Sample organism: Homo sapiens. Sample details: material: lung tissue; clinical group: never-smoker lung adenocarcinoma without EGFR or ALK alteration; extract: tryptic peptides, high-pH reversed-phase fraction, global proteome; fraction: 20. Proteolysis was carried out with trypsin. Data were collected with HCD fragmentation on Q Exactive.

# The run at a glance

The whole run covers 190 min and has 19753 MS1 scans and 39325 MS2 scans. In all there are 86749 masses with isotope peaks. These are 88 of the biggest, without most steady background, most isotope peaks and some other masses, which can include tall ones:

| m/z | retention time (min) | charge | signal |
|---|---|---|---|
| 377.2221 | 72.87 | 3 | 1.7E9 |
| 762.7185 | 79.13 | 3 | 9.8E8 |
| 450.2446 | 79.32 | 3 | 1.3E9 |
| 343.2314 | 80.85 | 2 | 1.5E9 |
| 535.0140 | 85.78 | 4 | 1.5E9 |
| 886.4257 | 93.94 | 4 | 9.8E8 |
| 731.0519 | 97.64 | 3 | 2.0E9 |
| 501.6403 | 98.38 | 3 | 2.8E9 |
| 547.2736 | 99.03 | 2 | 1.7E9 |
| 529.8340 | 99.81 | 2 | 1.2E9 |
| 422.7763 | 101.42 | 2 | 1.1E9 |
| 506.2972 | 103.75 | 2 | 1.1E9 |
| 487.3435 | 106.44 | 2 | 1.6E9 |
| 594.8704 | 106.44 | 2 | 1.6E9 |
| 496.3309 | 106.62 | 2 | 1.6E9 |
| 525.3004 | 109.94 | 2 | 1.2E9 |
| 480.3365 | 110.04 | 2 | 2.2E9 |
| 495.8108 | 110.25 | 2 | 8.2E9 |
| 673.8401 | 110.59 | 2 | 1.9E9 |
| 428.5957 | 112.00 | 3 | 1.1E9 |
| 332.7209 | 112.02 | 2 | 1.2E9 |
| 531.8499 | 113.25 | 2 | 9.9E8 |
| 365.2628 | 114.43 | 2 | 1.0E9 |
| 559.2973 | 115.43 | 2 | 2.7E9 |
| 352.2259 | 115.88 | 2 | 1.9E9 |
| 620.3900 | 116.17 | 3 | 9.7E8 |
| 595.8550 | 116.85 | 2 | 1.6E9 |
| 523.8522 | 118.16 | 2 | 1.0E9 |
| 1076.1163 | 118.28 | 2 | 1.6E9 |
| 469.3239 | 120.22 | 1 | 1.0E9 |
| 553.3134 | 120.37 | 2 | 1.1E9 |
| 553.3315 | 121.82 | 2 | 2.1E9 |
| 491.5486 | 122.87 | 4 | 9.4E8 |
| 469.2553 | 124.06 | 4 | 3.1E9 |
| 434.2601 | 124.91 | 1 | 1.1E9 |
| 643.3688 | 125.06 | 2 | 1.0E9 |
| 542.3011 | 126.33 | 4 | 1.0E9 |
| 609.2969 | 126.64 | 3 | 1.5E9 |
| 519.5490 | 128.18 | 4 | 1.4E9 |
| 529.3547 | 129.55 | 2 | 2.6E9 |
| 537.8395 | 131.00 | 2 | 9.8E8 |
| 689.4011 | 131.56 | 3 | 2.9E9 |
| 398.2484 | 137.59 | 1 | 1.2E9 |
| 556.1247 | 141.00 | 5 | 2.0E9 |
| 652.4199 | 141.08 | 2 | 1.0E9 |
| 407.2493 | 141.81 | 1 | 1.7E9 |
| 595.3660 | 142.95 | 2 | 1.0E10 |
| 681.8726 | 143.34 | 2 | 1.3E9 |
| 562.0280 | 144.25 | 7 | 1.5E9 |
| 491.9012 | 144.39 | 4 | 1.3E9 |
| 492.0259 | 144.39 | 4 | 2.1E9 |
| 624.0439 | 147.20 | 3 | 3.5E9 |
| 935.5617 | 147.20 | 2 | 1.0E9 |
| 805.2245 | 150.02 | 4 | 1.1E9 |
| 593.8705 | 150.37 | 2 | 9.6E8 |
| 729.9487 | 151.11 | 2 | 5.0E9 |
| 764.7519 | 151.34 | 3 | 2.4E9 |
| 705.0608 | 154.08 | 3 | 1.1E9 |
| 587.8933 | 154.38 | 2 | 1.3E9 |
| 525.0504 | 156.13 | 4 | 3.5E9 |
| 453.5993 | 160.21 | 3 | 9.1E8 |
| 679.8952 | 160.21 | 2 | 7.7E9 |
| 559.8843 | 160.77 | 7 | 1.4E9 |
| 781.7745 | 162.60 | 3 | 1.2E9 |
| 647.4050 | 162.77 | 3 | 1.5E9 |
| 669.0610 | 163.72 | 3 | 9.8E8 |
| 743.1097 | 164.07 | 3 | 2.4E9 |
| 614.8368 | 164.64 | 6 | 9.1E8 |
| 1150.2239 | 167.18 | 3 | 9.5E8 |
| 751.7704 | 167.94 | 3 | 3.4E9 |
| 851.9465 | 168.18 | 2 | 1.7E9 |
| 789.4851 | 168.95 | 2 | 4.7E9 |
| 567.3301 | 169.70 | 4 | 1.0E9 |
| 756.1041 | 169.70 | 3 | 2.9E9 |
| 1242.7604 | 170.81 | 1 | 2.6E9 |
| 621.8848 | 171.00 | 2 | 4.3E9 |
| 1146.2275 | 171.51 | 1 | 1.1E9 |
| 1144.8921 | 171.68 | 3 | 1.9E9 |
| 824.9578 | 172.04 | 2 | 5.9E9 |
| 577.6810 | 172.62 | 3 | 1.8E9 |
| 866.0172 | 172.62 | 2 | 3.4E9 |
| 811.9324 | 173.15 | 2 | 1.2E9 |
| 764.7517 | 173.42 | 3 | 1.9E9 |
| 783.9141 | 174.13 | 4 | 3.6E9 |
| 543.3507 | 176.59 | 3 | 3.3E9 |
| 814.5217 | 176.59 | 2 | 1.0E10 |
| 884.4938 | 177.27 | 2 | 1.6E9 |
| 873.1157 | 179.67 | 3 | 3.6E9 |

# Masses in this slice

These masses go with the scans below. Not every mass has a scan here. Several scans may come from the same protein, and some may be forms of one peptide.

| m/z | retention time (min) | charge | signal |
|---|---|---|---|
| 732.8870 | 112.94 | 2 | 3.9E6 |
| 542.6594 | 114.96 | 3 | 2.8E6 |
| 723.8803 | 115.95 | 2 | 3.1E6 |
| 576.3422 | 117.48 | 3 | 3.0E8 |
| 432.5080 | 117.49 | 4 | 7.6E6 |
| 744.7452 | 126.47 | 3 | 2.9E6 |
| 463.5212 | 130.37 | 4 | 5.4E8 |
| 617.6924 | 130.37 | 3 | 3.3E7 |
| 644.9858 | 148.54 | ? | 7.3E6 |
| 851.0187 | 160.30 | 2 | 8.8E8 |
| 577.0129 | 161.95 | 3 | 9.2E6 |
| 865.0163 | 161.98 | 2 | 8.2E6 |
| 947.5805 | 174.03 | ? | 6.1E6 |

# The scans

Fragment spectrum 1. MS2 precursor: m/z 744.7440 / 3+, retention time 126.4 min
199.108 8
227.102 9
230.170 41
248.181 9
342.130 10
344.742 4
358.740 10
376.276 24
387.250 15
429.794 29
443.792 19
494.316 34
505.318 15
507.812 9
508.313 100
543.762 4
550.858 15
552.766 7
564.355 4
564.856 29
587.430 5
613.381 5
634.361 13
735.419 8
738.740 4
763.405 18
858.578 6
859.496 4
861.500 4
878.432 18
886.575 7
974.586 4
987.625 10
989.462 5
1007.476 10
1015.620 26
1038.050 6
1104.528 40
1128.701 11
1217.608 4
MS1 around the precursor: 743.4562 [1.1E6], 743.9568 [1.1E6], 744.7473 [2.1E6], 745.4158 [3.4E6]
Suggested sequence: [+229.1629]-K[+229.1629]EGLELPEDEEEK[+229.1629] [secure]
Source protein: Heat shock protein HSP 90-alpha (HSP90AA1, P07900) (or a close relative)
Marked peaks: 199.11 = internal-PE-CO | 227.10 = internal-PE | 230.17 = whole tag | 342.13 = internal-PED | 358.74 = b2^2+ | 376.28 = y1 | 387.25 = b3^2+ | 443.79 = b4^2+ | 505.32 = y2 | 508.31 = b5^2+ | 543.76 = y7-H2O^2+ | 552.77 = y7^2+ | 564.86 = b6^2+ | 587.43 = b1 | 613.38 = b7^2+ | 634.36 = y3 | 735.42 = b9^2+ | 738.74 = p-H2O^3+ | 763.41 = y4 | 858.58 = a4 | 878.43 = y5 | 886.58 = b4 | 987.63 = a5 | 989.46 = y6-H2O | 1007.48 = y6 | 1015.62 = b5 | 1104.53 = y7 | 1128.70 = b6 | 1217.61 = y8

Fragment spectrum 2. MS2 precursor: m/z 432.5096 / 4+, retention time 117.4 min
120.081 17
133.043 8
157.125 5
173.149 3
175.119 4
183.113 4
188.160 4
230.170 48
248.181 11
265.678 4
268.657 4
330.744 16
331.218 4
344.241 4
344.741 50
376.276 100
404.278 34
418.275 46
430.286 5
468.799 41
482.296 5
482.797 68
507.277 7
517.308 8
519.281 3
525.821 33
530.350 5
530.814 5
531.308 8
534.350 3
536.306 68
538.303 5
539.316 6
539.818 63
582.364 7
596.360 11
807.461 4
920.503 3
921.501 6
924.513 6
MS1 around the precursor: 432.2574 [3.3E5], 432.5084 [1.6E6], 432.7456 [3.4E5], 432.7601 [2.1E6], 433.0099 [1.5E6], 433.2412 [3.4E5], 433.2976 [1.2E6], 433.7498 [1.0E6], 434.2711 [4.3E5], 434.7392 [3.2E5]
Suggested sequence: [+229.1629]-TK[+229.1629]FENLC[+57.0215]K[+229.1629] [secure]
Source protein: Heat shock protein HSP 90-alpha (HSP90AA1, P07900) (or a close relative)
Marked peaks: 120.08 = immonium F | 133.04 = immonium C(cam) | 230.17 = whole tag | 268.66 = y2^2+ | 331.22 = b1 | 344.74 = b2^2+ | 376.28 = y1 | 418.28 = b3^2+ | 482.80 = b4^2+ | 519.28 = y2-NH3 | 530.81 = b5-H2O^2+ | 531.31 = b5-NH3^2+ | 536.31 = y2 | 539.82 = b5^2+ | 596.36 = b6^2+

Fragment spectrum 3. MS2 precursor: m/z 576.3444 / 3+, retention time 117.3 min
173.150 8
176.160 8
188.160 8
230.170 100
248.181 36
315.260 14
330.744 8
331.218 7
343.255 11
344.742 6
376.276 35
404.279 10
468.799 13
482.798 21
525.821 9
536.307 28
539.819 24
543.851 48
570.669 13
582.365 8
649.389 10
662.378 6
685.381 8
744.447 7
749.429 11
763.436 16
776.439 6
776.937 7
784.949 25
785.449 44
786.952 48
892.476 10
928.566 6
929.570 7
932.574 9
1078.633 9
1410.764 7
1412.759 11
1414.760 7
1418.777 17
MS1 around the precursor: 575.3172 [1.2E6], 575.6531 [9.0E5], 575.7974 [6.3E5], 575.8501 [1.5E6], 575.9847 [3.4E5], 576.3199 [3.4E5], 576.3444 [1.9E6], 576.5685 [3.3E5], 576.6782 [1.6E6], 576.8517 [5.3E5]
Same neutral mass as scan 2, at another charge and at about the same time. The peaks in common include that scan's b1, b2^2+, b4^2+, b5^2+, y1 and y2.
Suggested sequence: [+229.1629]-TK[+229.1629]FENLC[+57.0215]K[+229.1629] [secure]
Source protein: Heat shock protein HSP 90-alpha (HSP90AA1, P07900) (or a close relative)
Marked peaks: 230.17 = whole tag | 331.22 = b1 | 344.74 = b2^2+ | 376.28 = y1 | 482.80 = b4^2+ | 536.31 = y2 | 539.82 = b5^2+ | 570.67 = p-NH3^3+ | 649.39 = y3 | 763.44 = y4 | 892.48 = y5 | 1078.63 = b5

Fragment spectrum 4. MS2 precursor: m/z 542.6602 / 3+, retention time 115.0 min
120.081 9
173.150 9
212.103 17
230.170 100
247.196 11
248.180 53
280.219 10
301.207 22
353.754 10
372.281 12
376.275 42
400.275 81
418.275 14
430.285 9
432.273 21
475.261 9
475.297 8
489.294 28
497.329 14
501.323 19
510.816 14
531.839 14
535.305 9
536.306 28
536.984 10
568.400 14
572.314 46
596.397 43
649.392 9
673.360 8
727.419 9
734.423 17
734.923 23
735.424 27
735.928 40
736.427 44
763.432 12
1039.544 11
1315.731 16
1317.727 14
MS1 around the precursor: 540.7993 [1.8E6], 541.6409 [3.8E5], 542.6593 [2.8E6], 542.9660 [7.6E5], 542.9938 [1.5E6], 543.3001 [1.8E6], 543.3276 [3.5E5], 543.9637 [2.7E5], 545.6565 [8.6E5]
Against scan 2, this peptide measures about 101.05 Da lighter. The peaks in common include scan 2's y1 and y2. Moved by the same mass, divided by the ion's charge: scan 2's b4^2+ to 432.27 (b3^2+ here), b5^2+ to 489.29 (b4^2+ here).
Suggested sequence: [+229.1629]-K[+229.1629]FENLC[+57.0215]K[+229.1629] [secure]
Source protein: Heat shock protein HSP 90-alpha (HSP90AA1, P07900) (or a close relative)
Marked peaks: 120.08 = immonium F | 230.17 = whole tag | 376.28 = y1 | 432.27 = b3^2+ | 489.29 = b4^2+ | 536.31 = y2 | 536.98 = p-NH3^3+ | 649.39 = y3 | 763.43 = y4 | 1039.54 = y6

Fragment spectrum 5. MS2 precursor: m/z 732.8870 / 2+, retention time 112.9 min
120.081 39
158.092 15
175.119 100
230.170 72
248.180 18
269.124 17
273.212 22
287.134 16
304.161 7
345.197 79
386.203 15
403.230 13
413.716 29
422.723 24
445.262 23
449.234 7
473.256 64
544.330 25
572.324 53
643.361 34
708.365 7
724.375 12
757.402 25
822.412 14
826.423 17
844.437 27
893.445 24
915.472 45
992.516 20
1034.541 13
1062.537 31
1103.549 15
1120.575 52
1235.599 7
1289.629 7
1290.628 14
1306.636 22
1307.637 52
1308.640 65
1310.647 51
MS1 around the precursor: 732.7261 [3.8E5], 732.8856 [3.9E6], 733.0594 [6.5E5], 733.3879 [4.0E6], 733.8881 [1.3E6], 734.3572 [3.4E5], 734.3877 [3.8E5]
Suggested sequence: [+229.1629]-DQVANSAFVER [secure]
Source protein: Heat shock protein HSP 90-alpha (HSP90AA1, P07900)
Marked peaks: 120.08 = immonium F | 158.09 = y1-NH3 | 175.12 = y1 | 230.17 = whole tag | 287.13 = y2-NH3 | 304.16 = y2 | 345.20 = b1 | 386.20 = y3-NH3 | 403.23 = y3 | 445.26 = a2 | 473.26 = b2 | 544.33 = a3 | 572.32 = b3 | 643.36 = b4 | 708.37 = y6 | 724.38 = p-NH3^2+ | 757.40 = b5 | 822.41 = y7 | 826.42 = b6-H2O | 844.44 = b6 | 893.45 = y8 | 915.47 = b7 | 992.52 = y9 | 1034.54 = a8 | 1062.54 = b8 | 1103.55 = y10-NH3 | 1120.58 = y10

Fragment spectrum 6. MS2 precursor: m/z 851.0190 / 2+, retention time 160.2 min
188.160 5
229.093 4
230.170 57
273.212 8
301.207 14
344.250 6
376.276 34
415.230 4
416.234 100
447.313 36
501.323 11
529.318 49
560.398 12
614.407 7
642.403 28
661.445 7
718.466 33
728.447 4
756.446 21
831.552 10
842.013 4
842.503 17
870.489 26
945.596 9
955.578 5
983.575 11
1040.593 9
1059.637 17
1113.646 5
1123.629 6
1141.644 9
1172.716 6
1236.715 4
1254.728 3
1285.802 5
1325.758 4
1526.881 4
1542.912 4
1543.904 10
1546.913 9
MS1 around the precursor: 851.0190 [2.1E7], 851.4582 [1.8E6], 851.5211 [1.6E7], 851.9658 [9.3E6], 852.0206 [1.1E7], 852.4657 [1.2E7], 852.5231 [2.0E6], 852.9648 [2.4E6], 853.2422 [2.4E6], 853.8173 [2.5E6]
Suggested sequence: [+229.1629]-ADLINNLGTIAK[+229.1629] [secure]
Source protein: Heat shock protein HSP 90-alpha (HSP90AA1, P07900) (or a close relative)
Marked peaks: 229.09 = internal-NN | 230.17 = whole tag | 273.21 = a1 | 301.21 = b1 | 376.28 = y1 | 416.23 = b2 | 447.31 = y2 | 501.32 = a3 | 529.32 = b3 | 560.40 = y3 | 614.41 = a4 | 642.40 = b4 | 661.45 = y4 | 718.47 = y5 | 728.45 = a5 | 756.45 = b5 | 831.55 = y6 | 842.01 = p-H2O^2+ | 842.50 = p-NH3^2+ | 870.49 = b6 | 945.60 = y7 | 955.58 = a7 | 983.58 = b7 | 1040.59 = b8 | 1059.64 = y8 | 1113.65 = a9 | 1123.63 = b9-H2O | 1141.64 = b9 | 1172.72 = y9 | 1236.72 = b10-H2O | 1254.73 = b10 | 1285.80 = y10 | 1325.76 = b11

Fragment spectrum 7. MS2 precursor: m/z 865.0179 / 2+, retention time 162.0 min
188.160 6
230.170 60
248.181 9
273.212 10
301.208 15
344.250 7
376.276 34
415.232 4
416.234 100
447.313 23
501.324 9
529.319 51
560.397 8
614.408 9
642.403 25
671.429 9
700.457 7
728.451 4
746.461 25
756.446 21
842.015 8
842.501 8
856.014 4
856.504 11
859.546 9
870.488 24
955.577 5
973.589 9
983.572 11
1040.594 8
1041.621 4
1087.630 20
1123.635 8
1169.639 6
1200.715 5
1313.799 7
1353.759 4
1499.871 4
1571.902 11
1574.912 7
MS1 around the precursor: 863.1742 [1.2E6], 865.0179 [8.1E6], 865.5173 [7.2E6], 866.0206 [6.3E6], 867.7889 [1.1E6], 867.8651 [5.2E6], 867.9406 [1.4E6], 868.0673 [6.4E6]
Against scan 6, this peptide measures about 28.00 Da heavier. Recurring here: scan 6's b4, b5, b6, b7, b8, y1, y2 and y3. Moved by the same mass: that scan's b9 to 1169.64, b11 to 1353.76, y5 to 746.46, y6 to 859.55, y7 to 973.59.
Suggested sequence: [+229.1629]-ADLINNLGT[+27.9949]IAK[+229.1629] [probable]
Source protein: Heat shock protein HSP 90-alpha (HSP90AA1, P07900) (or a close relative)
Marked peaks: 230.17 = whole tag | 273.21 = a1 | 301.21 = b1 | 376.28 = y1 | 416.23 = b2 | 447.31 = y2 | 501.32 = a3 | 529.32 = b3 | 560.40 = y3 | 614.41 = a4 | 642.40 = b4 | 671.43 = y4-H2O | 728.45 = y5-H2O | 746.46 = y5 | 756.45 = b5 | 856.01 = p-H2O^2+ | 856.50 = p-NH3^2+ | 859.55 = y6 | 870.49 = b6 | 955.58 = y7-H2O | 973.59 = y7 | 983.57 = b7 | 1040.59 = b8 | 1087.63 = y8 | 1169.64 = b9 | 1200.72 = y9 | 1313.80 = y10 | 1353.76 = b11

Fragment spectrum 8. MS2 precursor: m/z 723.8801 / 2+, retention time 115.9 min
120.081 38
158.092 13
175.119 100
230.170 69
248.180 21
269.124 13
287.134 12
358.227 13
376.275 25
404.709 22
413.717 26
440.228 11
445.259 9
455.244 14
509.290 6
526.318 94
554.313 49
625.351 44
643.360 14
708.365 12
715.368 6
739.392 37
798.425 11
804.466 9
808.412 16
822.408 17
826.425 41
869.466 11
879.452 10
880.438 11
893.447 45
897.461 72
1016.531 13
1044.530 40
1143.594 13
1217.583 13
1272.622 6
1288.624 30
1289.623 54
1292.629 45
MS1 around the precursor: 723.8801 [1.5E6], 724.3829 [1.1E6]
Against scan 5, the neutral mass is about 18.01 Da lighter. Recurring here: that scan's y1, y6, y7 and y8. Shifted by that mass: scan 5's b2 to 455.24, b3 to 554.31, b4 to 625.35, b5 to 739.39, b6 to 826.43.
Suggested sequence: [+229.1629]-D[-18.0106]QVANSAFVER [probable]
Source protein: Heat shock protein HSP 90-alpha (HSP90AA1, P07900)
Marked peaks: 120.08 = immonium F | 158.09 = y1-NH3 | 175.12 = y1 | 230.17 = whole tag | 287.13 = y2-NH3 | 455.24 = b2 | 526.32 = a3 | 554.31 = b3 | 625.35 = b4 | 708.37 = y6 | 715.37 = p-NH3^2+ | 739.39 = b5 | 798.43 = a6 | 808.41 = b6-H2O | 822.41 = y7 | 826.43 = b6 | 869.47 = a7 | 879.45 = b7-H2O | 880.44 = b7-NH3 | 893.45 = y8 | 897.46 = b7 | 1016.53 = a8 | 1044.53 = b8 | 1143.59 = b9

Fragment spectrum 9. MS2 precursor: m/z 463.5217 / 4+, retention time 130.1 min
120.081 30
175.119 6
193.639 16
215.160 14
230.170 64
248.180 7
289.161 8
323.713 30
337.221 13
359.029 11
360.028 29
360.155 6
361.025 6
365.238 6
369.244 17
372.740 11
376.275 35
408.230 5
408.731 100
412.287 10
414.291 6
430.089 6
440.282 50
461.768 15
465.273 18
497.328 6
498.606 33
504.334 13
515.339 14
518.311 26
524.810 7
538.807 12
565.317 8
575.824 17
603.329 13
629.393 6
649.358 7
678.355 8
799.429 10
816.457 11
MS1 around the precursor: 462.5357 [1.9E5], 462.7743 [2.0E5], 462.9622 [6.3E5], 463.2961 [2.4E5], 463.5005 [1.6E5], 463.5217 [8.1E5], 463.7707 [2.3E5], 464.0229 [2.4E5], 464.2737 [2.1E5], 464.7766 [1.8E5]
Suggested sequence: [+229.1629]-RAPFDLFENRK[+229.1629] [secure]
Source protein: Heat shock protein HSP 90-alpha (HSP90AA1, P07900)
Marked peaks: 120.08 = immonium F | 193.64 = b1^2+ | 230.17 = whole tag | 323.71 = y3^2+ | 360.16 = internal-PFD | 376.28 = y1 | 408.73 = b5^2+ | 440.28 = b2-NH3 | 461.77 = y5^2+ | 465.27 = b6^2+ | 518.31 = y6^2+ | 538.81 = b7^2+ | 575.82 = y7^2+ | 603.33 = b8^2+ | 629.39 = y3-NH3 | 649.36 = y8^2+ | 799.43 = b5-NH3 | 816.46 = b5

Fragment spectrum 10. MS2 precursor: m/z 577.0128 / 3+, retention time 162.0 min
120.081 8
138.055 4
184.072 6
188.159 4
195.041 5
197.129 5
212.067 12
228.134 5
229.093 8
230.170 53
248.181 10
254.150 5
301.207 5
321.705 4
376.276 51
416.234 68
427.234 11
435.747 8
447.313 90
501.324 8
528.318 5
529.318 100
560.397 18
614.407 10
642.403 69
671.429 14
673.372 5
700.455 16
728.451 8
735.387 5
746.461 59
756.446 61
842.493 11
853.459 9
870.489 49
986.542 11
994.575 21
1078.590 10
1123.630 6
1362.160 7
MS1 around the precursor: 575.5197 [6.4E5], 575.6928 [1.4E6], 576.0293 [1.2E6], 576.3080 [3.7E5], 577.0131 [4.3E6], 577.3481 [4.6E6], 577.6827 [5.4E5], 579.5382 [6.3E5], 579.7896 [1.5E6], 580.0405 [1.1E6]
Same neutral mass as scan 7, in a different charge state and at about the same time. The peaks in common include that scan's b3, b4, b5, b6, y1, y2, y3 and y5.
Suggested sequence: [+229.1629]-ADLINNLGT[+27.9949]IAK[+229.1629] [probable]
Source protein: Heat shock protein HSP 90-alpha (HSP90AA1, P07900) (or a close relative)
Marked peaks: 228.13 = internal-IN | 229.09 = internal-NN | 230.17 = whole tag | 301.21 = b1 | 376.28 = y1 | 416.23 = b2 | 447.31 = y2 | 501.32 = a3 | 529.32 = b3 | 560.40 = y3 | 614.41 = a4 | 642.40 = b4 | 671.43 = y4-H2O | 728.45 = y5-H2O | 746.46 = y5 | 756.45 = b5 | 842.49 = a6 | 853.46 = b6-NH3 | 870.49 = b6

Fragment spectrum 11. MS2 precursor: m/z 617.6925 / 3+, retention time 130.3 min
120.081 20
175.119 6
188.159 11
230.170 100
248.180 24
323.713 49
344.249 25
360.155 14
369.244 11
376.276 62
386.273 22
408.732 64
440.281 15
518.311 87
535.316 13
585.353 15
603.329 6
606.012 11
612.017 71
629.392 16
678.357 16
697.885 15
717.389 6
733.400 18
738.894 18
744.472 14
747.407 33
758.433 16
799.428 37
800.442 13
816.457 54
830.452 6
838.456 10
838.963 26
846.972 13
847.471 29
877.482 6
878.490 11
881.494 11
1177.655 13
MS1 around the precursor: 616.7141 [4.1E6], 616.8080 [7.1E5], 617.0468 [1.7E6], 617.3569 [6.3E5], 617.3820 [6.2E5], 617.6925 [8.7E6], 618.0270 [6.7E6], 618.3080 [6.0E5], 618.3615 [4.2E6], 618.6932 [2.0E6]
Same neutral mass as scan 9, at another charge and at about the same time. The peaks in common include scan 9's b5, b5^2+, b8^2+, y1, y3^2+ and y6^2+.
Suggested sequence: [+229.1629]-RAPFDLFENRK[+229.1629] [secure]
Source protein: Heat shock protein HSP 90-alpha (HSP90AA1, P07900)
Marked peaks: 120.08 = immonium F | 230.17 = whole tag | 323.71 = y3^2+ | 360.16 = internal-PFD | 376.28 = y1 | 386.27 = b1 | 408.73 = b5^2+ | 440.28 = b2-NH3 | 518.31 = y6^2+ | 603.33 = b8^2+ | 612.02 = p-NH3^3+ | 629.39 = y3-NH3 | 697.89 = y9^2+ | 733.40 = y10^2+ | 758.43 = y4-NH3 | 799.43 = b5-NH3 | 816.46 = b5

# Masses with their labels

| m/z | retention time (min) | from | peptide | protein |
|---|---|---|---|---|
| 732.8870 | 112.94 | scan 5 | [+229.1629]-DQVANSAFVER | HSP90AA1 |
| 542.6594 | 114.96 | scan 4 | [+229.1629]-K[+229.1629]FENLC[+57.0215]K[+229.1629] | HSP90AA1 (or a close relative) |
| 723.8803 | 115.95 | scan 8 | [+229.1629]-D[-18.0106]QVANSAFVER | HSP90AA1 |
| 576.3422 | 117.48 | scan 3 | [+229.1629]-TK[+229.1629]FENLC[+57.0215]K[+229.1629] | HSP90AA1 (or a close relative) |
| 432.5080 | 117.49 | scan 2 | [+229.1629]-TK[+229.1629]FENLC[+57.0215]K[+229.1629] | HSP90AA1 (or a close relative) |
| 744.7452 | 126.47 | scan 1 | [+229.1629]-K[+229.1629]EGLELPEDEEEK[+229.1629] | HSP90AA1 (or a close relative) |
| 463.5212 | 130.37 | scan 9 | [+229.1629]-RAPFDLFENRK[+229.1629] | HSP90AA1 |
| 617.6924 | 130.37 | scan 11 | [+229.1629]-RAPFDLFENRK[+229.1629] | HSP90AA1 |
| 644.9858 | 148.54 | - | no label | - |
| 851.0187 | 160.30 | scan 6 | [+229.1629]-ADLINNLGTIAK[+229.1629] | HSP90AA1 (or a close relative) |
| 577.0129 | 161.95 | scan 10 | [+229.1629]-ADLINNLGT[+27.9949]IAK[+229.1629] | HSP90AA1 (or a close relative) |
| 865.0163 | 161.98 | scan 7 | [+229.1629]-ADLINNLGT[+27.9949]IAK[+229.1629] | HSP90AA1 (or a close relative) |
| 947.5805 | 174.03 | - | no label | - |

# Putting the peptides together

- Scans 1, 2, 3, 4, 5, 6, 7, 8, 9, 10 and 11: 6 peptides of Heat shock protein HSP 90-alpha (HSP90AA1, P07900). These scans cover residues 101-112, 346-356, 500-510, 546-558 and 566-573 of its 732 residues. 4 of the peptides could also come from a close relative.